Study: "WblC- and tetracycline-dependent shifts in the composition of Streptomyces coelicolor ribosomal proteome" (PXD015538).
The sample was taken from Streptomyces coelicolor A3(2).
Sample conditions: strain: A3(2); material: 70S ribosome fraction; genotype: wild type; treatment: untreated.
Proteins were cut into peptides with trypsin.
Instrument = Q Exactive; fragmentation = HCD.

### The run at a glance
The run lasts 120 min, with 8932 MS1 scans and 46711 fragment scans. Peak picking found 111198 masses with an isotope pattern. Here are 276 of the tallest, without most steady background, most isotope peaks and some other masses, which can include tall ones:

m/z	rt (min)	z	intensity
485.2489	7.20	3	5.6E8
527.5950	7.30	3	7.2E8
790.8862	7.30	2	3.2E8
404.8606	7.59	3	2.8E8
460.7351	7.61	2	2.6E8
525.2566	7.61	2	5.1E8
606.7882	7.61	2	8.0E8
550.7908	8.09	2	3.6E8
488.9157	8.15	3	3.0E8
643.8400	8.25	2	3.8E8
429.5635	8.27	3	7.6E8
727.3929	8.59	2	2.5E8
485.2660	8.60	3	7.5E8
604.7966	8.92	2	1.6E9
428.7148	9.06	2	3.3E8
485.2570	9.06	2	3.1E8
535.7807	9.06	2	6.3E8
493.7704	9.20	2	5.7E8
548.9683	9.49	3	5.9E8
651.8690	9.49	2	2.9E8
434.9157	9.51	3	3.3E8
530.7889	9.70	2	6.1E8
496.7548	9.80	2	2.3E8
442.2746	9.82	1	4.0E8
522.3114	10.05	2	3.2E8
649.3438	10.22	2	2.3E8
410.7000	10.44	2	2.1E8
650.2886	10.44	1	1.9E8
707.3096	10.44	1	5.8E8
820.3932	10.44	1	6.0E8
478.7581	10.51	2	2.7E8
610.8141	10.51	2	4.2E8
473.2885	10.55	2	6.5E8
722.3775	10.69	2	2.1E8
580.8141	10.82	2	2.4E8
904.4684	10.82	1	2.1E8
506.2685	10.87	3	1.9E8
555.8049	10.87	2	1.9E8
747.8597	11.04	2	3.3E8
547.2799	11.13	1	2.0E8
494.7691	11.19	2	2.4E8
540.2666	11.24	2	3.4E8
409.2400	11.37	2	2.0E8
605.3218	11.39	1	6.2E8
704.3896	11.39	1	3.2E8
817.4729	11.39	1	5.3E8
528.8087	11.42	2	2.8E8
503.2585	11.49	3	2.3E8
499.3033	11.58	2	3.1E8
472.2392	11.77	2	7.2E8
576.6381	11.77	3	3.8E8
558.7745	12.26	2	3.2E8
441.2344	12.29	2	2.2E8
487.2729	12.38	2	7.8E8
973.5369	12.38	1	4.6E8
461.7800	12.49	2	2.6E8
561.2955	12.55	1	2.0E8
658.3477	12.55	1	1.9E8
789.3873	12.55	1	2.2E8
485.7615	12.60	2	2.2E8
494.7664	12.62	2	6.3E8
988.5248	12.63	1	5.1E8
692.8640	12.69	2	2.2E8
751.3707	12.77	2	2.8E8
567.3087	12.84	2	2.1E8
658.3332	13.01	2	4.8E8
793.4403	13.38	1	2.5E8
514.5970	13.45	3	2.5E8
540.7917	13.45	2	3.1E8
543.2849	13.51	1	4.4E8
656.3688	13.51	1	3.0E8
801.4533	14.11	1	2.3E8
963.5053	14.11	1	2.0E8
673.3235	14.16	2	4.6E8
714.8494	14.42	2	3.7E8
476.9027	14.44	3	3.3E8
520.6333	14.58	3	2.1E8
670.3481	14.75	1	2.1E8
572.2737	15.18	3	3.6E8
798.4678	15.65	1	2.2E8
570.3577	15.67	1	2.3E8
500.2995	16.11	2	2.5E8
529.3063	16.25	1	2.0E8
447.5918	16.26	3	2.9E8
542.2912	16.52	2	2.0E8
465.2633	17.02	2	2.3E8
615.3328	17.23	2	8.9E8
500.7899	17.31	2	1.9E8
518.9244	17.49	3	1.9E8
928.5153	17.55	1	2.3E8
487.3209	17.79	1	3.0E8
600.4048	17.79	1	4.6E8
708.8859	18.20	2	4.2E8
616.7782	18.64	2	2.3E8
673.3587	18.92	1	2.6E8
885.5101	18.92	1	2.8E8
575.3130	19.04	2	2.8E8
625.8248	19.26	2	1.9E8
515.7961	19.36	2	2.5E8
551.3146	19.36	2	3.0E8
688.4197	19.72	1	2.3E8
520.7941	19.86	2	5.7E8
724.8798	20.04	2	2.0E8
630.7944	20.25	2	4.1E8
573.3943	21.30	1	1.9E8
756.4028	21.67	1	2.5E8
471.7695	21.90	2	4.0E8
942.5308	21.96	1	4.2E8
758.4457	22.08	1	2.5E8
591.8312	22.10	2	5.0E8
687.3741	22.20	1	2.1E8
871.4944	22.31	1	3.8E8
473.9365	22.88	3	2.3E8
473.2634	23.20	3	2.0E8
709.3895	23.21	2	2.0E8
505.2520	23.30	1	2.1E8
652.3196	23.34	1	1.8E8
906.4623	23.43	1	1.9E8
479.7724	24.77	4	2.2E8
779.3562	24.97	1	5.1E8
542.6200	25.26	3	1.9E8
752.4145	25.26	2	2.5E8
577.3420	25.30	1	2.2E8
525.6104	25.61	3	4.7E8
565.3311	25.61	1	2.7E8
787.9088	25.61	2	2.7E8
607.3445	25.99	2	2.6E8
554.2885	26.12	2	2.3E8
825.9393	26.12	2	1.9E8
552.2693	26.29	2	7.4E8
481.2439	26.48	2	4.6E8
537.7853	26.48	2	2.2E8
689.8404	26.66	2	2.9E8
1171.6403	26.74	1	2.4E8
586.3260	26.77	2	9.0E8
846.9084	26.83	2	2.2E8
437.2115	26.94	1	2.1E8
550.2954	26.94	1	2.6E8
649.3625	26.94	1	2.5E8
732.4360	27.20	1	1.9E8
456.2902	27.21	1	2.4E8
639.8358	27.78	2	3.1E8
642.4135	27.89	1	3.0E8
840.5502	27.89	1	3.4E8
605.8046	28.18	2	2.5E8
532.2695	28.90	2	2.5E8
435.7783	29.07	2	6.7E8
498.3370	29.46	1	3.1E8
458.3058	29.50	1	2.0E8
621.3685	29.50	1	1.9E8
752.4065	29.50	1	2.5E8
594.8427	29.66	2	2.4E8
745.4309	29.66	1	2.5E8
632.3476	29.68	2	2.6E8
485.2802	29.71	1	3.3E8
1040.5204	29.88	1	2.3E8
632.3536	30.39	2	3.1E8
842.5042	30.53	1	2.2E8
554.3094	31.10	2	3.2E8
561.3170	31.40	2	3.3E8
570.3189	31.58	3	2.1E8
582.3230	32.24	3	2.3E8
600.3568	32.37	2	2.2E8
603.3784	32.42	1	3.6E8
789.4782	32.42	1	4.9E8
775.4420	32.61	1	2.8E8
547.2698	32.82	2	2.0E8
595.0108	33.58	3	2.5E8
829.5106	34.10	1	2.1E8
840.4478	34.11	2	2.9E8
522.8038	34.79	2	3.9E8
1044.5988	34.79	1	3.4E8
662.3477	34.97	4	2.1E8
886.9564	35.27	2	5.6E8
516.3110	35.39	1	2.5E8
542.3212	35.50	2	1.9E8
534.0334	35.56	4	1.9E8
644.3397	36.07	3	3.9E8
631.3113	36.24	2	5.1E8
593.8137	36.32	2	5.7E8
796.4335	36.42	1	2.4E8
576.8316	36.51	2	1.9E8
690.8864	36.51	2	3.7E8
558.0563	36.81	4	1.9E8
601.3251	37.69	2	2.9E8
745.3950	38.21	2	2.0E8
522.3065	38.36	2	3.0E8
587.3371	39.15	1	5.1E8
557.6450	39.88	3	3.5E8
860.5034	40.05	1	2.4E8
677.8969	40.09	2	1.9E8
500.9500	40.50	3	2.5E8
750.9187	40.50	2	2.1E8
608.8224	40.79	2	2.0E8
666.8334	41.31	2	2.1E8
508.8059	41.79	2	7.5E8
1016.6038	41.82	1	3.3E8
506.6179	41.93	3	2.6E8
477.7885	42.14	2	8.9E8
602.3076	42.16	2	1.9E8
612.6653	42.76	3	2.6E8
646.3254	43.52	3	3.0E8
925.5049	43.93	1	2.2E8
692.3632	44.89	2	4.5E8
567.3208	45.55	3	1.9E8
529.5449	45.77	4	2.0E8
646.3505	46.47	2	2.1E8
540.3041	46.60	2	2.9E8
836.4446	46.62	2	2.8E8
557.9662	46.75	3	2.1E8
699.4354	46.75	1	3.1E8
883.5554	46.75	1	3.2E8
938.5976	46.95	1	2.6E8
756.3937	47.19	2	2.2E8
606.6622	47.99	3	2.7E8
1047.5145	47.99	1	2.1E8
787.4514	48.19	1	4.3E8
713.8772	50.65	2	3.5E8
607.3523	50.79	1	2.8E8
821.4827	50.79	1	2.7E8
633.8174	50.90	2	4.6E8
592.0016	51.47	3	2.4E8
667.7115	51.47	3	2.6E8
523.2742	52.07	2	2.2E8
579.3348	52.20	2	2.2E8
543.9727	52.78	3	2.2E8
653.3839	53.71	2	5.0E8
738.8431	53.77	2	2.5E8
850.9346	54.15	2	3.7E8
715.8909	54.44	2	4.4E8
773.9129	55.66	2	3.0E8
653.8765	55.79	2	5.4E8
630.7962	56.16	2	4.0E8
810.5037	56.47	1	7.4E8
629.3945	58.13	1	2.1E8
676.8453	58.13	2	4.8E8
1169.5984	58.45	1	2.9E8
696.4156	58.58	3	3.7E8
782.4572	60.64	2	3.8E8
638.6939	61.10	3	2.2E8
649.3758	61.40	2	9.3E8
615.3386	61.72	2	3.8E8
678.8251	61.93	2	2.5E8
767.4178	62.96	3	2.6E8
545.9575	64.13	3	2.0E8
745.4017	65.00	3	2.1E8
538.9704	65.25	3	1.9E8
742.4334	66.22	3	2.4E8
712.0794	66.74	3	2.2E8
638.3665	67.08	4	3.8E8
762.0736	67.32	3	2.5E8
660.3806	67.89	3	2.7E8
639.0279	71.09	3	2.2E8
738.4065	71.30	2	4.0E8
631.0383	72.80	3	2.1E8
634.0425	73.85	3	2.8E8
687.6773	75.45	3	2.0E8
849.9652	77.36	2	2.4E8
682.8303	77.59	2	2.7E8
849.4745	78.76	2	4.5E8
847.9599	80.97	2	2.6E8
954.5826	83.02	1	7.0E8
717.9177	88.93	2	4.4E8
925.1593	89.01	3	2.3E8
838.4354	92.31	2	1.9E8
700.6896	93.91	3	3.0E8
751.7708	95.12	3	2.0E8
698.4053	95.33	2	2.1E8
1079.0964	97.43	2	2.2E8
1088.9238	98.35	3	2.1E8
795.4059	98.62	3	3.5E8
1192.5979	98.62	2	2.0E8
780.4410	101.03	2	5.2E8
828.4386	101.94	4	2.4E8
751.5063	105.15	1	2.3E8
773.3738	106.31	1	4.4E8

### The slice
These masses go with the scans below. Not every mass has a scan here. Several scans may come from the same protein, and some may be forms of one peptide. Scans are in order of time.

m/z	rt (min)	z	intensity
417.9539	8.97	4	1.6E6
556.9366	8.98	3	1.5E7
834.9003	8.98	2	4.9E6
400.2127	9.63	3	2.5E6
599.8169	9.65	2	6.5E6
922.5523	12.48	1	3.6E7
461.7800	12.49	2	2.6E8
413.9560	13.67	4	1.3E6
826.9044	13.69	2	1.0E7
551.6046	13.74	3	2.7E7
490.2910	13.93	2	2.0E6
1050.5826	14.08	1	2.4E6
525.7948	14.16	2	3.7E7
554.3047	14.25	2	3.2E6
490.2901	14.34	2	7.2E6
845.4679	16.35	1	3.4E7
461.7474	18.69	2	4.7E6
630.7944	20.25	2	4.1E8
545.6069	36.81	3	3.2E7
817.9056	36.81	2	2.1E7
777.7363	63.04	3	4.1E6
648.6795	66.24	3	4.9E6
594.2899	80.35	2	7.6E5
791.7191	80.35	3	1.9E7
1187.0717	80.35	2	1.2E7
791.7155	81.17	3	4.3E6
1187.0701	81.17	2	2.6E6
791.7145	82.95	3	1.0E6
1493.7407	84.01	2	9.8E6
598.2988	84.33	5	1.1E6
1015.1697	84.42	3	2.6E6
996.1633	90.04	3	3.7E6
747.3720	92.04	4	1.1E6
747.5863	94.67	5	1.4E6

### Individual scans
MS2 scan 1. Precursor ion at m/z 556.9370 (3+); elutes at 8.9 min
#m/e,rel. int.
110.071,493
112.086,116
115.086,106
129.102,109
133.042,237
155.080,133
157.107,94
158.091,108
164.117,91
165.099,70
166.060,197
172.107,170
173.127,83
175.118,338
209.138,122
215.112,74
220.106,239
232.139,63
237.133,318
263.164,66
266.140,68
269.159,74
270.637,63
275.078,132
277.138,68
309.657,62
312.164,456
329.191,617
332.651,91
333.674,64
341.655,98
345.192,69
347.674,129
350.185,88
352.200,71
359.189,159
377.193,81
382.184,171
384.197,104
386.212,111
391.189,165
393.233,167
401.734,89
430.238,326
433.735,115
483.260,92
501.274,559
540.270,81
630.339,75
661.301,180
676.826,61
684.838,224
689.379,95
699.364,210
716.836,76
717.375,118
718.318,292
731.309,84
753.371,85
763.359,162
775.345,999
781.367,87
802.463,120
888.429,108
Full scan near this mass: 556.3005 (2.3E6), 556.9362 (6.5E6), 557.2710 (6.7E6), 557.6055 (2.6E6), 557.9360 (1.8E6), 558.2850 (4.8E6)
Marked peaks: 775.345 y8, 329.191 y3, 501.274 y5, 110.071 immonium H, 312.164 y3-NH3, 175.118 y1, 430.238 y4, 237.133 b2, 718.318 y7, 133.042 immonium C(cam), 684.838 y14-CH4SO^2+, 661.301 y6, 382.184 b7-H2O^2+, 393.233 b3, 391.189 b7^2+, 763.359 b7-H2O, 155.080 internal-PG, 275.078 internal-GGC[Carbamidomethyl], 347.674 b6^2+, 209.138 a2, 717.375 b7-CH4SO, 112.086 immonium R-NH3, 158.091 y1-NH3, 888.429 y9, 157.107 y1-H2O, 483.260 y5-H2O, 781.367 b7, 753.371 a7, 540.270 b4, 716.836 y14^2+, 630.339 b6-CH4SO, 215.112 y2-NH3, 165.099 y3^2+, 270.637 b4^2+, 232.139 y2
Interpretation: VHRM[Oxidation]PGSIGGC[Carbamidomethyl]ATPGR (very strong)
Source protein: Large ribosomal subunit protein uL3 (rplC, Q9L0E0)

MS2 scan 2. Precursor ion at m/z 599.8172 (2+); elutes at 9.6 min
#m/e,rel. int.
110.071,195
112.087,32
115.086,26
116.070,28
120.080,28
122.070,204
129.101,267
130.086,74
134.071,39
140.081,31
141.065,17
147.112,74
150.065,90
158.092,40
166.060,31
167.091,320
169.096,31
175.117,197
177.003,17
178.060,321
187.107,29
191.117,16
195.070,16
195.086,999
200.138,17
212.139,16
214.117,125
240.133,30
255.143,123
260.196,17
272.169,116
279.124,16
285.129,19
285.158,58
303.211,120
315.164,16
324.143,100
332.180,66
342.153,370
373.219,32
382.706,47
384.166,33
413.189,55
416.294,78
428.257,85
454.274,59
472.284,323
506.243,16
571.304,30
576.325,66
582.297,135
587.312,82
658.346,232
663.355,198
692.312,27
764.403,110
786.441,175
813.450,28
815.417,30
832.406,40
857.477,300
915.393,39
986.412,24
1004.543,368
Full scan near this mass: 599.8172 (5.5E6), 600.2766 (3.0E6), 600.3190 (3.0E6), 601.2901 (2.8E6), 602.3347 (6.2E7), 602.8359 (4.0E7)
Marked peaks: 195.086 b2, 342.153 b3, 1004.543 y9, 472.284 y4, 167.091 a2, 857.477 y8, 658.346 y6, 175.117 y1, 110.071 immonium H, 786.441 y7, 255.143 y2-NH3, 272.169 y2, 324.143 b3-H2O, 587.312 y5, 454.274 y4-H2O, 413.189 b4, 158.092 y1-NH3, 373.219 y3, 112.087 immonium R-NH3, 571.304 y10^2+, 120.080 immonium F, 200.138 internal-AK, 315.164 internal-KAD
Interpretation: GHFAKADVTPR (very strong)
Source protein: Large ribosomal subunit protein uL3 (rplC, Q9L0E0)

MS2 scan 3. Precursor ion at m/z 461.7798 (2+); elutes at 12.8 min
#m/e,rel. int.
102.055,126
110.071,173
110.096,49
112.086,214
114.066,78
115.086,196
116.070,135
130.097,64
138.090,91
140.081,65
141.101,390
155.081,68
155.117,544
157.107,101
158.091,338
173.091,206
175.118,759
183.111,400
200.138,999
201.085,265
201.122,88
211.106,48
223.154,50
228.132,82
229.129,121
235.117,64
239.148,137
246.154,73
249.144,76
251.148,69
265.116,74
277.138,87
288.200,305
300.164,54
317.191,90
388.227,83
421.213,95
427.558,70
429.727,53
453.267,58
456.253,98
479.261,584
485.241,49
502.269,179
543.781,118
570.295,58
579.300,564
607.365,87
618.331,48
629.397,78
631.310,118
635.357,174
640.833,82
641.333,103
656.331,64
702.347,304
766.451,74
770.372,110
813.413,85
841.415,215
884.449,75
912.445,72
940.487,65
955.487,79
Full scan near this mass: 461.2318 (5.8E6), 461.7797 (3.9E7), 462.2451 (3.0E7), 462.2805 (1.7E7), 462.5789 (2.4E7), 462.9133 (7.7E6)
Marked peaks: 175.118 y1, 158.091 y1-NH3, 288.200 y2, 112.086 immonium R-NH3, 635.357 b5, 110.071 immonium H, 102.055 immonium E, 157.107 y1-H2O, 277.138 b2-NH3, 607.365 a5, 629.397 y5, 766.451 y6, 453.267 precursor-NH3^2+, 618.331 b5-NH3
Interpretation: RHLVEIR (strong)
Source protein: Large ribosomal subunit protein uL3 (rplC, Q9L0E0)

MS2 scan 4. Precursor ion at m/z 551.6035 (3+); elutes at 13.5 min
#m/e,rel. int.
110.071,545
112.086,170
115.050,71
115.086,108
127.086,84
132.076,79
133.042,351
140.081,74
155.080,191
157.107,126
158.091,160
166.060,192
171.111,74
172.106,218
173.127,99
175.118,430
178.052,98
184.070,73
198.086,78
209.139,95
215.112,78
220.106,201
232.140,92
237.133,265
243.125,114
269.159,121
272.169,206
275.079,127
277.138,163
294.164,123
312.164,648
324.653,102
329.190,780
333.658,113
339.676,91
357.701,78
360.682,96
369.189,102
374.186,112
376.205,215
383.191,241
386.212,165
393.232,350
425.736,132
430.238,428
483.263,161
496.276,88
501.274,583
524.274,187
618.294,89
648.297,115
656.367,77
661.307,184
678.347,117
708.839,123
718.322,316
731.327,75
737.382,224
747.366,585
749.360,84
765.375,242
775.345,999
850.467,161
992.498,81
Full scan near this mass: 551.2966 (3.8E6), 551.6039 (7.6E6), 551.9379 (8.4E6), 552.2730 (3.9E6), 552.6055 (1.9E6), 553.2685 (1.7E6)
Compared with scan 1, this peptide measures about 16.00 Da lighter. Recurring here: scan 1's y1, y2, y3, y4, y5, y6, y7 and y8. Moved by the same mass, divided by the ion's charge: that scan's b4 to 524.274, b6^2+ to 339.676, b7 to 765.375, b7^2+ to 383.191, y14^2+ to 708.839.
Marked peaks: 775.345 y8, 329.190 y3, 312.164 y3-NH3, 747.366 b7-H2O, 501.274 y5, 110.071 immonium H, 175.118 y1, 430.238 y4, 133.042 immonium C(cam), 393.232 b3, 718.322 y7, 237.133 b2, 765.375 b7, 383.191 b7^2+, 737.382 a7, 376.205 b3-NH3, 155.080 internal-PG, 524.274 b4, 661.307 y6, 112.086 immonium R-NH3, 483.263 y5-H2O, 158.091 y1-NH3, 275.079 internal-GGC[Carbamidomethyl], 157.107 y1-H2O, 294.164 internal-HR, 708.839 y14^2+, 678.347 b6, 374.186 b7-H2O^2+, 209.139 a2, 232.140 y2, 339.676 b6^2+, 496.276 a4, 127.086 internal-PG-CO, 992.498 b10, 215.112 y2-NH3, 731.327 b15-NH3^2+, 171.111 internal-IG, 115.050 internal-GG
Interpretation: VHRMPGSIGGC[Carbamidomethyl]ATPGR (very strong)
Source protein: Large ribosomal subunit protein uL3 (rplC, Q9L0E0)

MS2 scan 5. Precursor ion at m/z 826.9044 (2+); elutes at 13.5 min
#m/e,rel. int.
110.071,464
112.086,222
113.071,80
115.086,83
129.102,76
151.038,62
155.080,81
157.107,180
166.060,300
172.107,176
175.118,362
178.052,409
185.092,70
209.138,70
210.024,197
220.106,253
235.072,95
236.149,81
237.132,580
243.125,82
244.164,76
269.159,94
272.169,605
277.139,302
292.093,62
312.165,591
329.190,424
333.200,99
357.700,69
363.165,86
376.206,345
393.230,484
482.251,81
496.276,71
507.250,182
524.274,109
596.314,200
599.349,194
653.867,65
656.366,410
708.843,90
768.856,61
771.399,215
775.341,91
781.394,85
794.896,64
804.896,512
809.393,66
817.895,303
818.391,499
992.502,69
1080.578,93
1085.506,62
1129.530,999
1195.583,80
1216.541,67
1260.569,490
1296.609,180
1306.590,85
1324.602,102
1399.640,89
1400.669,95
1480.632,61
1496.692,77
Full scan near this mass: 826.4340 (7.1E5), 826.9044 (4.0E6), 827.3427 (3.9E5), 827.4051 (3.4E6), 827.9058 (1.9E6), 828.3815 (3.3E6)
Same neutral mass as scan 4, in a different charge state and at about the same time. Recurring here: that scan's b2, b3, b4, b10, y1, y3, y8 and y14^2+.
Marked peaks: 1129.530 y12, 312.165 y3-NH3, 237.132 b2, 818.391 precursor-NH3^2+, 1260.569 y13, 393.230 b3, 110.071 immonium H, 329.190 y3, 175.118 y1, 376.206 b3-NH3, 817.895 precursor-H2O^2+, 112.086 immonium R-NH3, 507.250 b4-NH3, 157.107 y1-H2O, 1296.609 a13, 524.274 b4, 1324.602 b13, 775.341 y8, 708.843 y14^2+, 1399.640 y14-NH3, 1306.590 b13-H2O, 155.080 internal-PG, 496.276 a4, 209.138 a2, 992.502 b10, 768.856 y15-NH3^2+
Interpretation: VHRMPGSIGGC[Carbamidomethyl]ATPGR (strong)
Source protein: Large ribosomal subunit protein uL3 (rplC, Q9L0E0)

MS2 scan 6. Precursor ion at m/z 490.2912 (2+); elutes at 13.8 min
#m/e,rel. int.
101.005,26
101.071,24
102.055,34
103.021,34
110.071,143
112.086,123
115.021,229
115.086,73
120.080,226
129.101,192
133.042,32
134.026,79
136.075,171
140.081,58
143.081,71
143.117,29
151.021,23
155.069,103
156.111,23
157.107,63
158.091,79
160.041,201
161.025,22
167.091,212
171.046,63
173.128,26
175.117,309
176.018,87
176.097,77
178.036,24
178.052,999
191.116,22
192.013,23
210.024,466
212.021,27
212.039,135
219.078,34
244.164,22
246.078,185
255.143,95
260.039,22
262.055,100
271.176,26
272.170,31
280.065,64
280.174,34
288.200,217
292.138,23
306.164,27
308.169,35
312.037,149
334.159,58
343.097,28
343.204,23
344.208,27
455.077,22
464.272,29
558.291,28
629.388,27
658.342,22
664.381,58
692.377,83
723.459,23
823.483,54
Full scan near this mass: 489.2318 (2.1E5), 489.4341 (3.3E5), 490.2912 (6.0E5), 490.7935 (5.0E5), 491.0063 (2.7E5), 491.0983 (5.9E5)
Against scan 3, this peptide measures about 57.02 Da heavier. Shared peaks include scan 3's y1, y2 and y5. Shifted by that mass: that scan's b5 to 692.377, y6 to 823.483.
Marked peaks: 175.117 y1, 288.200 y2, 110.071 immonium H, 112.086 immonium R-NH3, 692.377 b5, 158.091 y1-NH3, 157.107 y1-H2O, 334.159 b2-NH3, 664.381 a5, 823.483 y6, 102.055 immonium E, 464.272 b3, 629.388 y5, 271.176 y2-NH3
Interpretation: RH[Carbamidomethyl]LVEIR (strong)
Source protein: Large ribosomal subunit protein uL3 (rplC, Q9L0E0)

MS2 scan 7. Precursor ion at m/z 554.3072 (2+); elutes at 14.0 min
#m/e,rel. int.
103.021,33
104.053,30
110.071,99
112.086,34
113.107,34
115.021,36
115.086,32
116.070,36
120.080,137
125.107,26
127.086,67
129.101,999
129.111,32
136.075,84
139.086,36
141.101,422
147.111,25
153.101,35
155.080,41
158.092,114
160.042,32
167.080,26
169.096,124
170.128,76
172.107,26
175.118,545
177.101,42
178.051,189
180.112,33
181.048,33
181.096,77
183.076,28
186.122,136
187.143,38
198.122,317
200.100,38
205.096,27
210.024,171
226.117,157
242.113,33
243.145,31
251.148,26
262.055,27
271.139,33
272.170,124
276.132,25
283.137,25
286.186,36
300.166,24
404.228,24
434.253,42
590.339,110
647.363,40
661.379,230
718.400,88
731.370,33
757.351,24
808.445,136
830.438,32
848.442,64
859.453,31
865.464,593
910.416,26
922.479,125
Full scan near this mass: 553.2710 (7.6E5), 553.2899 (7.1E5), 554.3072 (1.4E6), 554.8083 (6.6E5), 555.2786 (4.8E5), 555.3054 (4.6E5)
Marked peaks: 865.464 y8, 175.118 y1, 661.379 y6, 226.117 b2-NH3, 120.080 immonium F, 808.445 y7, 272.170 a3, 158.092 y1-NH3, 590.339 y5, 848.442 y8-NH3, 434.253 y3, 286.186 y2-NH3, 112.086 immonium R-NH3, 243.145 b2, 104.053 immonium M, 283.137 b3-NH3, 276.132 internal-GFA, 300.166 b3
Interpretation: GK[Carbamidomethyl]GFAGVMKR (weak); else [Carbamidomethyl]-GKGFAGVMKR (very weak)
Too few site-determining ions to place the modification firmly.
Source protein: Large ribosomal subunit protein uL3 (rplC, Q9L0E0), if the peptide is right

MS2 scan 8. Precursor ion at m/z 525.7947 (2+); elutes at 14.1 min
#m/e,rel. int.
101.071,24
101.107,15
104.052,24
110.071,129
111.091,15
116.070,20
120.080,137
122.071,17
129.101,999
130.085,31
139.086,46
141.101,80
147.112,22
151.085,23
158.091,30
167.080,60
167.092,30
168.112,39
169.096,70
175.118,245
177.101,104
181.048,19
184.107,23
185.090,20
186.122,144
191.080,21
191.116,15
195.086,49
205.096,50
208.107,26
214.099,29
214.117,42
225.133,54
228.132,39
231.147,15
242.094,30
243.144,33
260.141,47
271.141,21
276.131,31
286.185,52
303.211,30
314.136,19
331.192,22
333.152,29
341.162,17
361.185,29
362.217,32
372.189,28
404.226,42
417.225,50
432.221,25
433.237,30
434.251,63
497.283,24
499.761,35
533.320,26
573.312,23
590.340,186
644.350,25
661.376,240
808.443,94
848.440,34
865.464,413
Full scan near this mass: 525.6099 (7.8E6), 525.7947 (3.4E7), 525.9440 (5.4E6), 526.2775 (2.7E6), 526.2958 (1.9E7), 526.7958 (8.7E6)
Marked peaks: 865.464 y8, 175.118 y1, 661.376 y6, 590.340 y5, 186.122 b2, 120.080 immonium F, 177.101 internal-GF-CO, 808.443 y7, 169.096 b2-NH3, 434.251 y3, 225.133 b3-H2O, 286.185 y2-NH3, 417.225 y3-NH3, 205.096 internal-GF, 260.141 internal-MK, 404.226 internal-KGFA, 228.132 internal-AGV, 168.112 b2-H2O, 848.440 y8-NH3, 243.144 b3, 276.131 internal-GFA, 158.091 y1-NH3, 303.211 y2, 433.237 y8^2+, 333.152 internal-GFAG, 533.320 y4, 644.350 y6-NH3, 104.052 immonium M, 497.283 y9^2+, 573.312 y5-NH3, 331.192 y6^2+, 101.107 immonium K
Interpretation: GKGFAGVMKR (very strong)
Source protein: Large ribosomal subunit protein uL3 (rplC, Q9L0E0)

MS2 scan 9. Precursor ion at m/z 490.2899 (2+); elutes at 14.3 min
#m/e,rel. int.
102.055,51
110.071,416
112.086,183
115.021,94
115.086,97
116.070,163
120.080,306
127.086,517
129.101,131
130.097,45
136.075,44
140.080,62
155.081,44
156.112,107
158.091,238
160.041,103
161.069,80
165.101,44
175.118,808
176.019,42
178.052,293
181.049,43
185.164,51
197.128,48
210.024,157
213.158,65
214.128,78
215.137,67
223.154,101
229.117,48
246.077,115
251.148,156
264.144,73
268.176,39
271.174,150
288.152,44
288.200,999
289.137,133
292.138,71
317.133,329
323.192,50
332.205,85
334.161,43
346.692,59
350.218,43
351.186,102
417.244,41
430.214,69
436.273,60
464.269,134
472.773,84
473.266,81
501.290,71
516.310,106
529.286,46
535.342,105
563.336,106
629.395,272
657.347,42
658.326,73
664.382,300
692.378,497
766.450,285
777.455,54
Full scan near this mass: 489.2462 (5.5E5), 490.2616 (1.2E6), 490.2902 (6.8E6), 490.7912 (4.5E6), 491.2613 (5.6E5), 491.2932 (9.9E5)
The same precursor as scan 6. A modification may sit on another residue here, which would move the fragments between the two sites. Recurring here: scan 6's b3, b5, y1, y2 and y5.
Marked peaks: 288.200 y2, 175.118 y1, 692.378 b5, 110.071 immonium H, 664.382 a5, 766.450 y6, 629.395 y5, 158.091 y1-NH3, 112.086 immonium R-NH3, 251.148 internal-HL, 271.174 y2-NH3, 464.269 b3, 563.336 b4, 516.310 y4, 535.342 a4, 351.186 b2, 223.154 internal-HL-CO, 214.128 b1, 213.158 internal-LV, 436.273 a3, 346.692 b5^2+, 185.164 internal-LV-CO, 102.055 immonium E, 323.192 a2, 229.117 internal-VE, 350.218 internal-HLV, 334.161 b2-NH3, 417.244 y3
Interpretation: [Carbamidomethyl]-RHLVEIR (strong)
Source protein: Large ribosomal subunit protein uL3 (rplC, Q9L0E0)

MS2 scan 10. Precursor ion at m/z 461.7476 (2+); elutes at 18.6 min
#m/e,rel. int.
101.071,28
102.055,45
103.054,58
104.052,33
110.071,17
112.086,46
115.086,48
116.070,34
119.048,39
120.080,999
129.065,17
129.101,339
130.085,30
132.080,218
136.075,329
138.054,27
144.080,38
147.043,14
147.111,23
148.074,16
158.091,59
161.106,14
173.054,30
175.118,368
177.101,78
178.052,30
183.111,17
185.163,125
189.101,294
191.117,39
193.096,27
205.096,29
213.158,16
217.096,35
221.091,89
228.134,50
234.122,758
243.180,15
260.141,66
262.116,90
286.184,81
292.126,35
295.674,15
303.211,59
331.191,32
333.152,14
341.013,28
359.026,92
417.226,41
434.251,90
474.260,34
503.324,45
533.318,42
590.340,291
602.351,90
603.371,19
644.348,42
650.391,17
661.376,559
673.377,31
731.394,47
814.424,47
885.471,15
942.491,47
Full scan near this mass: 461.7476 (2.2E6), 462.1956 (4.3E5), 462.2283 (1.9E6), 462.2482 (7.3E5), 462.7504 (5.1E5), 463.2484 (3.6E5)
Compared with scan 8, this peptide measures about 128.09 Da lighter. The peaks in common include that scan's y1, y2, y3, y4, y5, y6 and y6^2+.
Marked peaks: 120.080 immonium F, 234.122 a2, 661.376 y6, 175.118 y1, 590.340 y5, 434.251 y3, 262.116 b2, 286.184 y2-NH3, 260.141 internal-MK, 303.211 y2, 158.091 y1-NH3, 228.134 internal-AGV, 112.086 immonium R-NH3, 533.318 y4, 644.348 y6-NH3, 417.226 y3-NH3, 104.052 immonium M, 331.191 y6^2+, 101.071 internal-AG-CO, 129.065 internal-AG, 295.674 y5^2+, 333.152 b3
Interpretation: [Carbamidomethyl]-GFAGVMKR (moderate)
Source protein: Large ribosomal subunit protein uL3 (rplC, Q9L0E0), if the peptide is right

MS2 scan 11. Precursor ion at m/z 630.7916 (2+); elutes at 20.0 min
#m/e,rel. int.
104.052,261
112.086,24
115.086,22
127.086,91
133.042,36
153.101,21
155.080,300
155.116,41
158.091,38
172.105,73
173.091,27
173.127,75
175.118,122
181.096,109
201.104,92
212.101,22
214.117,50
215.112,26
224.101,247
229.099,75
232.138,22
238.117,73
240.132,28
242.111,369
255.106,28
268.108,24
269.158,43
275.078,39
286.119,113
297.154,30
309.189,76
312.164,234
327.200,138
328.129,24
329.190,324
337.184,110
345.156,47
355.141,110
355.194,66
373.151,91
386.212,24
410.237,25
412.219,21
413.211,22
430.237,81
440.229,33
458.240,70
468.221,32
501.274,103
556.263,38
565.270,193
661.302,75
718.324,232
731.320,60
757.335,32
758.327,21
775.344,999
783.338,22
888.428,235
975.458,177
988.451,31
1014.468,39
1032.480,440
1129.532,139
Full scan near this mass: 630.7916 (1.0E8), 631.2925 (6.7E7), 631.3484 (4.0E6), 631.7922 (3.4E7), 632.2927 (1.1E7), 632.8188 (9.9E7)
Compared with scan 4, the neutral mass is about 392.22 Da lighter. Shared peaks include that scan's y1, y2, y3, y4, y5, y6, y7 and y8. Shifted by that mass: scan 4's b6 to 286.119 (b3 here), b7 to 373.151 (b4 here).
Marked peaks: 775.344 y8, 1032.480 y11, 242.111 internal-PGS, 329.190 y3, 155.080 internal-PG, 104.052 immonium M, 224.101 internal-PGS-H2O, 888.428 y9, 312.164 y3-NH3, 718.324 y7, 565.270 y12^2+, 975.458 y10, 1129.532 y12, 175.118 y1, 286.119 b3, 355.141 b4-H2O, 501.274 y5, 201.104 a2, 127.086 internal-PG-CO, 373.151 b4, 430.237 y4, 229.099 b2, 661.302 y6, 355.194 internal-PGSI, 345.156 a4, 275.078 internal-GGC[Carbamidomethyl], 1014.468 y11-H2O, 556.263 y12-H2O^2+, 158.091 y1-NH3, 133.042 immonium C(cam), 468.221 b5-H2O, 757.335 y8-H2O, 173.091 internal-AT, 215.112 y2-NH3, 112.086 immonium R-NH3, 268.108 b3-H2O, 232.138 y2, 413.211 y4-NH3
Interpretation: MPGSIGGC[Carbamidomethyl]ATPGR (very strong)
Source protein: Large ribosomal subunit protein uL3 (rplC, Q9L0E0)

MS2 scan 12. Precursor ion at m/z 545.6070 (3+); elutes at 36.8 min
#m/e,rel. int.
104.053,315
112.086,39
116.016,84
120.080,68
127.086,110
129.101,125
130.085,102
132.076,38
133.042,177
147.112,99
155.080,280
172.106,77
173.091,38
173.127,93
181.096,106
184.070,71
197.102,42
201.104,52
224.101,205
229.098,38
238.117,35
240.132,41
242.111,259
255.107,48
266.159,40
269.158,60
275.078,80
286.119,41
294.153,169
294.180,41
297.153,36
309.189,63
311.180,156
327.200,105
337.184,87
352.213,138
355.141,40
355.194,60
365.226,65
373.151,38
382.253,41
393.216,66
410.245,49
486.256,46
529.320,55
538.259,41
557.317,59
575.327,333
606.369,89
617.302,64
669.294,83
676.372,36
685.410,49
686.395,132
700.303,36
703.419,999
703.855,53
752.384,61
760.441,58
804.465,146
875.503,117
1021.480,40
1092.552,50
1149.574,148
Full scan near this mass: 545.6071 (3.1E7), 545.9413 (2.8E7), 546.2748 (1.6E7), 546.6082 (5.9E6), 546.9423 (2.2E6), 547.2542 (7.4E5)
Compared with scan 11, the neutral mass is about 374.23 Da heavier. Shared peaks include that scan's b2, b3 and b4. Shifted by that mass: scan 11's y2 to 606.369 (y5 here), y3 to 703.419 (y6 here), y4 to 804.465 (y7 here), y5 to 875.503 (y8 here), y7 to 1092.552 (y10 here).
Marked peaks: 703.419 y6, 104.053 immonium M, 155.080 internal-PG, 242.111 internal-PGS, 224.101 internal-PGS-H2O, 133.042 immonium C(cam), 311.180 internal-PGR, 1149.574 y11, 804.465 y7, 352.213 y6^2+, 686.395 y6-NH3, 129.101 y1-H2O, 875.503 y8, 127.086 internal-PG-CO, 130.085 y1-NH3, 147.112 y1, 606.369 y5, 275.078 internal-GGC[Carbamidomethyl], 120.080 immonium F, 752.384 y15^2+, 355.194 internal-PGSI, 557.317 internal-PGRVF, 703.855 y14^2+, 201.104 a2, 1092.552 y10, 410.245 internal-PGRV, 286.119 b3, 294.180 y2, 355.141 b4-H2O, 112.086 immonium R-NH3, 173.091 internal-AT, 229.098 b2, 373.151 b4
Interpretation: MPGSIGGC[Carbamidomethyl]ATPGRVFK (very strong)
Source protein: Large ribosomal subunit protein uL3 (rplC, Q9L0E0)

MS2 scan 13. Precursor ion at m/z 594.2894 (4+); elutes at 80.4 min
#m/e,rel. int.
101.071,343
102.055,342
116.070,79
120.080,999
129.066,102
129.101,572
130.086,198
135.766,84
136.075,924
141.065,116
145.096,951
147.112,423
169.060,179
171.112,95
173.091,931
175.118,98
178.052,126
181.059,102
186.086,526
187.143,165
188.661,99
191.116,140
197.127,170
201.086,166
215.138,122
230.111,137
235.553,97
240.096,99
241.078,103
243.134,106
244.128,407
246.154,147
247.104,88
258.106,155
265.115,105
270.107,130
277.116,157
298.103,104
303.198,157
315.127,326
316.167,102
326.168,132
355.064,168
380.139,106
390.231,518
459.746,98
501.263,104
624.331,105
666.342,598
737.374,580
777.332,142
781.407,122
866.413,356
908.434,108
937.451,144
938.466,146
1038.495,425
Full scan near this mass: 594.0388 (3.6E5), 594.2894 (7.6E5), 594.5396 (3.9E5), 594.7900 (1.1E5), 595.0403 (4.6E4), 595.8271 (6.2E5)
Marked peaks: 120.080 immonium F, 145.096 a2, 173.091 b2, 136.075 immonium Y, 666.342 y6, 737.374 y7, 129.101 y1-H2O, 186.086 internal-GQ, 390.231 y4, 1038.495 y10, 147.112 y1, 244.128 b3, 866.413 y8, 101.071 immonium Q, 102.055 immonium E, 315.127 internal-GQE, 130.086 y1-NH3, 197.127 internal-TL-H2O, 201.086 internal-AE, 187.143 internal-TL-CO, 277.116 internal-FE, 303.198 y3, 258.106 internal-QE, 937.451 y9, 777.332 b8-H2O, 230.111 internal-AAS, 215.138 internal-TL, 908.434 b9, 243.134 internal-EI, 380.139 internal-SEY, 265.115 internal-YT, 501.263 y5-H2O, 240.096 internal-QE-H2O, 171.112 internal-LG, 247.104 internal-YT-H2O
Interpretation: TAAASEYTLGQEITAEAFESGVK isolated at M+1 (very strong)
Source protein: Large ribosomal subunit protein uL3 (rplC, Q9L0E0)

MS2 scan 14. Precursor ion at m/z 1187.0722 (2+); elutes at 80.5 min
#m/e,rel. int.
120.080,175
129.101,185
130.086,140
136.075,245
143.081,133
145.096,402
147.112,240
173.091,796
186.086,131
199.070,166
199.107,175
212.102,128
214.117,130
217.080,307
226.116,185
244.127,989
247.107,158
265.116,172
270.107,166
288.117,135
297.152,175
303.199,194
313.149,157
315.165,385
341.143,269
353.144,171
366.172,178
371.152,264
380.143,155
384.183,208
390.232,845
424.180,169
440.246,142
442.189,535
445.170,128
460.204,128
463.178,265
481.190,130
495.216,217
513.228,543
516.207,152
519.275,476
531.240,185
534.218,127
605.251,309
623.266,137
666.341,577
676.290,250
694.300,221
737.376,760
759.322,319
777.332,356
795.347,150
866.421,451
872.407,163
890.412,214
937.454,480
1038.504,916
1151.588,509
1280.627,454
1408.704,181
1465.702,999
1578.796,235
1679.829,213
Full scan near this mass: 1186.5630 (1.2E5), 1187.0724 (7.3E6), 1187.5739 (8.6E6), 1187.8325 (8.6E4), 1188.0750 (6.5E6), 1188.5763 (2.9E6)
Marked peaks: 1465.702 y14, 244.127 b3, 1038.504 y10, 390.232 y4, 173.091 b2, 737.376 y7, 666.341 y6, 513.228 b6-H2O, 1151.588 y11, 937.454 y9, 519.275 y5, 1280.627 y12, 866.421 y8, 145.096 a2, 315.165 b4, 777.332 b8-H2O, 217.080 internal-SE, 676.290 b7-H2O, 136.075 immonium Y, 147.112 y1, 1578.796 y15, 694.300 b7, 890.412 b9-H2O, 1679.829 y16, 384.183 b5-H2O, 303.199 y3, 531.240 b6, 129.101 y1-H2O, 226.116 b3-H2O, 120.080 immonium F, 297.152 b4-H2O, 265.116 internal-YT, 270.107 internal-ASE-H2O, 199.070 internal-SE-H2O, 247.107 internal-YT-H2O, 380.143 internal-SEY, 795.347 b8, 130.086 y1-NH3, 288.117 internal-ASE, 143.081 internal-AA, 186.086 internal-GQ, 481.190 internal-SEYT, 214.117 internal-AAA
Interpretation: TAAASEYTLGQEITAEAFESGVK (very strong)
Source protein: Large ribosomal subunit protein uL3 (rplC, Q9L0E0)

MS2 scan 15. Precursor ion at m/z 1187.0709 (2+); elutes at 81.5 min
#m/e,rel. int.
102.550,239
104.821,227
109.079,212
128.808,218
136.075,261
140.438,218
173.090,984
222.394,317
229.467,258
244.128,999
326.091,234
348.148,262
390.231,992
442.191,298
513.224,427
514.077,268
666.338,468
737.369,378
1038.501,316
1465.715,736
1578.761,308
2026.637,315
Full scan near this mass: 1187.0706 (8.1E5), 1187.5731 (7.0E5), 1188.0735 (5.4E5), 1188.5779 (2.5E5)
The same precursor as scan 14. Recurring here: scan 14's b2, b3, y4, y6, y7, y10, y14 and y15.
Marked peaks: 244.128 b3, 390.231 y4, 173.090 b2, 1465.715 y14, 666.338 y6, 513.224 b6-H2O, 737.369 y7, 1038.501 y10, 1578.761 y15, 136.075 immonium Y
Interpretation: TAAASEYTLGQEITAEAFESGVK (strong)
Source protein: Large ribosomal subunit protein uL3 (rplC, Q9L0E0)

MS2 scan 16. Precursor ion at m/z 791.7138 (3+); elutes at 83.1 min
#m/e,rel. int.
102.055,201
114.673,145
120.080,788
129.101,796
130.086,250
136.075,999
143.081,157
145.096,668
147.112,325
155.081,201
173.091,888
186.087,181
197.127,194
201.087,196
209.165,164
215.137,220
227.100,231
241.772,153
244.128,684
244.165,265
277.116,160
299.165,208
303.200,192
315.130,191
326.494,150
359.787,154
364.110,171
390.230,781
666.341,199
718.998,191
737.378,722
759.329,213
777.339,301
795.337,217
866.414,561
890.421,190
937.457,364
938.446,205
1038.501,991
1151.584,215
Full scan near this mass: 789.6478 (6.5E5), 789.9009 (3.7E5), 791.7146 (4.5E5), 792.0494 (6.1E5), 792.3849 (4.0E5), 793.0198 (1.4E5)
Same neutral mass as scan 15, at another charge, but 2 min later. The peaks in common include scan 15's b2, b3, y4, y6, y7 and y10.
Marked peaks: 136.075 immonium Y, 1038.501 y10, 173.091 b2, 129.101 y1-H2O, 120.080 immonium F, 390.230 y4, 737.378 y7, 244.128 b3, 145.096 a2, 866.414 y8, 937.457 y9, 147.112 y1, 777.339 b8-H2O, 130.086 y1-NH3, 215.137 internal-TL, 1151.584 y11, 155.081 b2-H2O, 102.055 immonium E, 666.341 y6, 201.087 internal-AE, 197.127 internal-TL-H2O, 303.200 y3, 315.130 internal-GQE, 890.421 b9-H2O, 186.087 internal-GQ, 277.116 internal-FE, 143.081 internal-AA
Interpretation: TAAASEYTLGQEITAEAFESGVK (very strong)
Source protein: Large ribosomal subunit protein uL3 (rplC, Q9L0E0)

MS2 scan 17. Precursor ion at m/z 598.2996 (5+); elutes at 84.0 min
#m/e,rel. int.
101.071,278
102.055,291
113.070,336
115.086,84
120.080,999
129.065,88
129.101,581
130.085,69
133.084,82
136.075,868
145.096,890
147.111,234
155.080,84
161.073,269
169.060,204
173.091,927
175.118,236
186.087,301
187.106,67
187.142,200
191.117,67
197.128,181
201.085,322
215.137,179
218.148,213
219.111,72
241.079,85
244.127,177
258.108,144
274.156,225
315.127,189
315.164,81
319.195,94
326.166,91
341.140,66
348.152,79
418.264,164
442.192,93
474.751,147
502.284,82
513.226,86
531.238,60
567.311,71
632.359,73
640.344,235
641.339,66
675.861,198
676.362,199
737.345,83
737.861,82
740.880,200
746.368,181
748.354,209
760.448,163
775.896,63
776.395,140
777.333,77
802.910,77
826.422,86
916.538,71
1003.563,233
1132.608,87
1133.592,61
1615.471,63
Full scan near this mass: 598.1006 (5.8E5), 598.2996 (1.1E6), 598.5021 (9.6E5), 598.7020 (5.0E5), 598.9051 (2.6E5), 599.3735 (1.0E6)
Marked peaks: 120.080 immonium F, 173.091 b2, 145.096 a2, 136.075 immonium Y, 129.101 y1-H2O, 201.085 internal-AE, 186.087 internal-GQ, 102.055 immonium E, 101.071 immonium Q, 640.344 y12^2+, 147.111 y1, 1003.563 y10, 218.148 y2, 187.142 internal-TL-CO, 676.362 y13^2+ 13C, 675.861 y13^2+, 315.127 internal-GQE, 197.128 internal-TL-H2O, 215.137 internal-TL, 244.127 b3, 418.264 y4, 760.448 y7, 258.108 internal-QE, 776.395 y15^2+ 13C, 319.195 y3, 1132.608 y11, 513.226 b6-H2O, 826.422 y16^2+, 155.080 b2-H2O, 502.284 y10^2+, 315.164 b4, 348.152 internal-EAF, 777.333 b8-H2O, 632.359 y6, 219.111 internal-AF, 916.538 y9, 130.085 y1-NH3, 191.117 internal-AF-CO, 775.896 y15^2+, 531.238 b6
Interpretation: TAAASEYTLGQEITAEAFESGVKVDVTAK isolated at M+1 (strong)
Source protein: Large ribosomal subunit protein uL3 (rplC, Q9L0E0)

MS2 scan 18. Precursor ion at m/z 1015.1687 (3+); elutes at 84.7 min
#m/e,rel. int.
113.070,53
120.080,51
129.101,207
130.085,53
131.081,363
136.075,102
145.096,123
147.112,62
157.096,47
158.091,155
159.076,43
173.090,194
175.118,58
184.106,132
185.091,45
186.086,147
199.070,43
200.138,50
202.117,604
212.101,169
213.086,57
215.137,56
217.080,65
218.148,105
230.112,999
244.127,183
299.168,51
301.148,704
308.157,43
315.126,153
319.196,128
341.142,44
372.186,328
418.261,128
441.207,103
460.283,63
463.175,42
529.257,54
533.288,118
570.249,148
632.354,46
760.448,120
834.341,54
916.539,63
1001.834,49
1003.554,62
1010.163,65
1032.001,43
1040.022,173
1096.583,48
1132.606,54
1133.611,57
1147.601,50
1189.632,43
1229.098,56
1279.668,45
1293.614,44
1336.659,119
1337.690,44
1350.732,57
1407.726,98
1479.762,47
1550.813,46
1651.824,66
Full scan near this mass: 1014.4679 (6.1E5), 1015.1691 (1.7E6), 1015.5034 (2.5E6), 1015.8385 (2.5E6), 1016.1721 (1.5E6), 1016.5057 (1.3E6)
Marked peaks: 230.112 b2, 301.148 b3, 202.117 a2, 131.081 a1, 372.186 b4, 129.101 y1-H2O, 173.090 internal-TA, 244.127 internal-SGV, 1040.022 y20^2+, 212.101 b2-H2O, 158.091 internal-GQ-CO, 315.126 internal-GQE, 570.249 b6-H2O, 186.086 internal-GQ, 319.196 y3, 418.261 y4, 145.096 internal-TA-CO, 760.448 y7, 1336.659 y25^2+, 533.288 y5, 218.148 y2, 441.207 b5-H2O, 136.075 immonium Y, 1407.726 y27^2+, 1651.824 y16, 217.080 internal-SE, 916.539 y9, 1003.554 y10, 147.112 y1, 1350.732 y13, 1133.611 y11 13C, 215.137 internal-TL, 834.341 b8-H2O, 1132.606 y11, 130.085 y1-NH3, 120.080 immonium F, 299.168 internal-LGQ, 200.138 y2-H2O, 1096.583 y21^2+, 1479.762 y14, 157.096 internal-GV, 632.354 y6, 1550.813 y15, 1279.668 y12, 159.076 b1, 199.070 internal-SE-H2O
Interpretation: [Carbamidomethyl]-TAAASEYTLGQEITAEAFESGVKVDVTAK (strong)
Source protein: Large ribosomal subunit protein uL3 (rplC, Q9L0E0)

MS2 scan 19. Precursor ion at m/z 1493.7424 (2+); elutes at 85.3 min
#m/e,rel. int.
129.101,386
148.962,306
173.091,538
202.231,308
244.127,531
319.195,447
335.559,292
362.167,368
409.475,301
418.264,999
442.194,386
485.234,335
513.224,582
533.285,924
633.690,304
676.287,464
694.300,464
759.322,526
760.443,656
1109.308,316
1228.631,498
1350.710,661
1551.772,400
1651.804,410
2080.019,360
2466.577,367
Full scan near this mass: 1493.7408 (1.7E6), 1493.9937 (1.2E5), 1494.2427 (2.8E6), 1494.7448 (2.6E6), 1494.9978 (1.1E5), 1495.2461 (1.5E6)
Compared with scan 18, the neutral mass is about 57.01 Da lighter. The peaks in common include that scan's y3, y4, y5, y7 and y13. Moved by the same mass: that scan's b3 to 244.127.
Marked peaks: 418.264 y4, 533.285 y5, 1350.710 y13, 760.443 y7, 513.224 b6-H2O, 173.091 b2, 244.127 b3, 1228.631 y23^2+, 694.300 b7, 676.287 b7-H2O, 319.195 y3, 129.101 y1-H2O
Interpretation: TAAASEYTLGQEITAEAFESGVKVDVTAK (strong)
Source protein: Large ribosomal subunit protein uL3 (rplC, Q9L0E0)

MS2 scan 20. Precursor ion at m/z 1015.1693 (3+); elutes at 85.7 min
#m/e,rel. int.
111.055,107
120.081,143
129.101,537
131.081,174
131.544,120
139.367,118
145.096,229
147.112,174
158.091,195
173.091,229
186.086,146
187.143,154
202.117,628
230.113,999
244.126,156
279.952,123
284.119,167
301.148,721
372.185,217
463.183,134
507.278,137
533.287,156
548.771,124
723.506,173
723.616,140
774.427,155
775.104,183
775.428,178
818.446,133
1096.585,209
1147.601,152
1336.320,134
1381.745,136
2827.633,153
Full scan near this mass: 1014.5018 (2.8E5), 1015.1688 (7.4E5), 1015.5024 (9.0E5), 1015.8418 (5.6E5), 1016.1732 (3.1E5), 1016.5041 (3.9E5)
Marked peaks: 230.113 b2, 301.148 b3, 202.117 a2, 129.101 y1-H2O, 145.096 internal-TA-CO, 173.091 internal-TA, 372.185 b4, 158.091 internal-GQ-CO, 131.081 a1, 147.112 y1, 244.126 internal-SGV, 533.287 y5, 186.086 internal-GQ, 120.081 immonium F
Interpretation: [Carbamidomethyl]-TAAASEYTLGQEITAEAFESGVKVDVTAK (very weak)
Source protein: Large ribosomal subunit protein uL3 (rplC, Q9L0E0), if the peptide is right

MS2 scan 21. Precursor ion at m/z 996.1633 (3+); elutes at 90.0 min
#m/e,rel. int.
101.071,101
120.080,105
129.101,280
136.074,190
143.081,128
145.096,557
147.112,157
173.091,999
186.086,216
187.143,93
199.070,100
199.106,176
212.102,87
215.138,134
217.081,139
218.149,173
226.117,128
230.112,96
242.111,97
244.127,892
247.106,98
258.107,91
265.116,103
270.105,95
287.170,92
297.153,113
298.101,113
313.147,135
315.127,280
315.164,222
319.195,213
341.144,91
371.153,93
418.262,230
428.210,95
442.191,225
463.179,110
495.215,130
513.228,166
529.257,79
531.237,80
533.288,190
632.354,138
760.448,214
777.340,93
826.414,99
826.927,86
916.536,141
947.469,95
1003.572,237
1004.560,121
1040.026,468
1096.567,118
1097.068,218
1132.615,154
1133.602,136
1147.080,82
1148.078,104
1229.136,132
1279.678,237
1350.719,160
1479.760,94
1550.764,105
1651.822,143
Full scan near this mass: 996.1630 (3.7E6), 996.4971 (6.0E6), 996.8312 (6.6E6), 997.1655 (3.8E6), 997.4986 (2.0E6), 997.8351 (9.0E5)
The same neutral mass as scan 19, at another charge, but 5 min later. Shared peaks include scan 19's b2, b3, y3, y4, y5, y7 and y13.
Marked peaks: 173.091 b2, 244.127 b3, 145.096 a2, 1040.026 y20^2+, 129.101 y1-H2O, 315.127 internal-GQE, 1279.678 y12, 1003.572 y10, 418.262 y4, 315.164 b4, 1097.068 y21^2+ 13C, 186.086 internal-GQ, 760.448 y7, 319.195 y3, 136.074 immonium Y, 533.288 y5, 218.149 y2, 513.228 b6-H2O, 1350.719 y13, 147.112 y1, 1132.615 y11, 1651.822 y16, 916.536 y9, 217.081 internal-SE, 632.354 y6, 215.138 internal-TL, 226.117 b3-H2O, 143.081 internal-AA, 1096.567 y21^2+, 297.153 b4-H2O, 120.080 immonium F, 265.116 internal-YT, 101.071 immonium Q, 199.070 internal-SE-H2O, 826.414 y16^2+, 247.106 internal-YT-H2O, 230.112 internal-AAS, 428.210 internal-LGQE, 1479.760 y14, 187.143 internal-TL-CO, 777.340 b8-H2O, 287.170 a4, 258.107 internal-QE, 212.102 internal-AAS-H2O, 1147.080 y22^2+, 531.237 b6
Interpretation: TAAASEYTLGQEITAEAFESGVKVDVTAK (very strong)
Source protein: Large ribosomal subunit protein uL3 (rplC, Q9L0E0)

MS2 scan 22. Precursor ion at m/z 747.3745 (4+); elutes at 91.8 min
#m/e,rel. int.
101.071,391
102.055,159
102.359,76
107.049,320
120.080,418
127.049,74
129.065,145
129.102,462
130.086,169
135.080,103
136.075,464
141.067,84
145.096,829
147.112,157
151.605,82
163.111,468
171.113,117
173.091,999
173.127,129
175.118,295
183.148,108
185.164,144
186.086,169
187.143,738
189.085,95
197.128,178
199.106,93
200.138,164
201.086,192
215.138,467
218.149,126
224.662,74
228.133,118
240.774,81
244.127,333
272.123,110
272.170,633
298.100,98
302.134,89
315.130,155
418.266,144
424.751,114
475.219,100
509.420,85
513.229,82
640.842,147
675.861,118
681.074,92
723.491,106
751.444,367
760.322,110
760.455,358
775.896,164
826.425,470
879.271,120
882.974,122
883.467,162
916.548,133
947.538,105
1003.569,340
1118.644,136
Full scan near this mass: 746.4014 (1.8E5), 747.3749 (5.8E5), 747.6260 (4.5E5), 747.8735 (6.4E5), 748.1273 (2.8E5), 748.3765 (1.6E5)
Same neutral mass as scan 21, in a different charge state, but 2 min later. Recurring here: scan 21's b3, y1, y2, y4, y7, y9, y10 and y16^2+.
Marked peaks: 173.091 b2, 145.096 a2, 826.425 y16^2+, 136.075 immonium Y, 129.102 y1-H2O, 120.080 immonium F, 101.071 immonium Q, 760.455 y7, 1003.569 y10, 244.127 b3, 130.086 y1-NH3, 200.138 y2-H2O, 775.896 y15^2+, 102.055 immonium E, 147.112 y1, 315.130 internal-GQE, 418.266 y4, 916.548 y9, 218.149 y2, 882.974 y17^2+, 675.861 y13^2+, 272.123 internal-AEA, 302.134 internal-TAE, 513.229 b6-H2O
Interpretation: TAAASEYTLGQEITAEAFESGVKVDVTAK (strong)
Source protein: Large ribosomal subunit protein uL3 (rplC, Q9L0E0)

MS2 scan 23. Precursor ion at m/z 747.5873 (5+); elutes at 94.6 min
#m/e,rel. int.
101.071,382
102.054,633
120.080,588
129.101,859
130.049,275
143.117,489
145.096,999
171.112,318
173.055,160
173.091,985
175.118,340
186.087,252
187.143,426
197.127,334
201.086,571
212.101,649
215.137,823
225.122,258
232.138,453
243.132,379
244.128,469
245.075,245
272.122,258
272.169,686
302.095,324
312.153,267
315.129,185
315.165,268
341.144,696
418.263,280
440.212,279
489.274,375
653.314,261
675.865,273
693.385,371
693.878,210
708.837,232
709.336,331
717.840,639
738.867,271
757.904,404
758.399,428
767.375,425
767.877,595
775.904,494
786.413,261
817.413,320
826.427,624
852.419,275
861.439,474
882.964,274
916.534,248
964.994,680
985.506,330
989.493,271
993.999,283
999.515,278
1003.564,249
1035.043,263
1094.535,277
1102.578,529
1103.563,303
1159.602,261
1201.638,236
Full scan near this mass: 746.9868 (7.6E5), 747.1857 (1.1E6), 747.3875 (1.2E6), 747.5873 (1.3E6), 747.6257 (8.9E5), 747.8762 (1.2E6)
Compared with scan 18, the neutral mass is about 690.42 Da heavier. Shared peaks include that scan's y4, y9 and y10.
Marked peaks: 129.101 y1-H2O, 102.054 immonium E, 826.427 y16^2+, 767.877 y15-NH3^2+ 13C, 120.080 immonium F, 775.904 y15^2+, 767.375 y15-NH3^2+, 101.071 immonium Q, 985.506 b18^2+, 817.413 y16-H2O^2+, 418.263 y4, 882.964 y17^2+, 675.865 y13^2+, 1003.564 y10, 916.534 y9
Interpretation: HLVEIRTAAASEYTLGQEITAEAFESGVKVDVTAK (weak)
Source protein: Large ribosomal subunit protein uL3 (rplC, Q9L0E0), if the peptide is right

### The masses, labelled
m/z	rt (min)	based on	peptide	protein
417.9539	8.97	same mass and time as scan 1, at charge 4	VHRM[Oxidation]PGSIGGC[Carbamidomethyl]ATPGR	rplC
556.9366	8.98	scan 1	VHRM[Oxidation]PGSIGGC[Carbamidomethyl]ATPGR	rplC
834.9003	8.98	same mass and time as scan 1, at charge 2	VHRM[Oxidation]PGSIGGC[Carbamidomethyl]ATPGR	rplC
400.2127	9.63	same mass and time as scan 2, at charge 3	GHFAKADVTPR	rplC
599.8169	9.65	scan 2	GHFAKADVTPR	rplC
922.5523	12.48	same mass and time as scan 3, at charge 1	RHLVEIR	rplC
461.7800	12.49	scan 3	RHLVEIR	rplC
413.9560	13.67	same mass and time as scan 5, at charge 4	VHRMPGSIGGC[Carbamidomethyl]ATPGR	rplC
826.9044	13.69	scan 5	VHRMPGSIGGC[Carbamidomethyl]ATPGR	rplC
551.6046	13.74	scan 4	VHRMPGSIGGC[Carbamidomethyl]ATPGR	rplC
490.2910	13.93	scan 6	RH[Carbamidomethyl]LVEIR	rplC
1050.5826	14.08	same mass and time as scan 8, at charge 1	GKGFAGVMKR	rplC
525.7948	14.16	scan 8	GKGFAGVMKR	rplC
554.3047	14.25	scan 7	GK[Carbamidomethyl]GFAGVMKR (only a guess)	rplC, if the peptide is right
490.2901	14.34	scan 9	[Carbamidomethyl]-RHLVEIR	rplC
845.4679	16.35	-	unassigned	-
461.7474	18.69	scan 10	[Carbamidomethyl]-GFAGVMKR (uncertain)	rplC, if the peptide is right
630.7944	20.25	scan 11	MPGSIGGC[Carbamidomethyl]ATPGR	rplC
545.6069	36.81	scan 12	MPGSIGGC[Carbamidomethyl]ATPGRVFK	rplC
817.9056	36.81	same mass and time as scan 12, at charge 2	MPGSIGGC[Carbamidomethyl]ATPGRVFK	rplC
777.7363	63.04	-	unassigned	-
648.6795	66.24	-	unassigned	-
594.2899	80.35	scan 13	TAAASEYTLGQEITAEAFESGVK isolated at M+1	rplC
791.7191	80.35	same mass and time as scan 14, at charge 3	TAAASEYTLGQEITAEAFESGVK	rplC
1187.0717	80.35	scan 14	TAAASEYTLGQEITAEAFESGVK	rplC
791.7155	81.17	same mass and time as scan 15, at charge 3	TAAASEYTLGQEITAEAFESGVK	rplC
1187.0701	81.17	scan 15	TAAASEYTLGQEITAEAFESGVK	rplC
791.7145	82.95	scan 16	TAAASEYTLGQEITAEAFESGVK	rplC
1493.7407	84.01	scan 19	TAAASEYTLGQEITAEAFESGVKVDVTAK	rplC
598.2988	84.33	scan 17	TAAASEYTLGQEITAEAFESGVKVDVTAK isolated at M+1	rplC
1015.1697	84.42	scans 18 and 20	[Carbamidomethyl]-TAAASEYTLGQEITAEAFESGVKVDVTAK	rplC
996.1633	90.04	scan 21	TAAASEYTLGQEITAEAFESGVKVDVTAK	rplC
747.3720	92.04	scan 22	TAAASEYTLGQEITAEAFESGVKVDVTAK	rplC
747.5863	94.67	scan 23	HLVEIRTAAASEYTLGQEITAEAFESGVKVDVTAK (uncertain)	rplC, if the peptide is right

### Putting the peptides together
- Scans 1, 2, 3, 4, 5, 6, 8, 9, 11, 12, 13, 14, 15, 16, 17, 18, 19, 21 and 22: 8 peptides of Large ribosomal subunit protein uL3 (rplC, Q9L0E0). These scans cover residues 70-116, 119-128 and 143-161 of its 214 residues. Scans 7, 10, 20 and 23 may belong here too.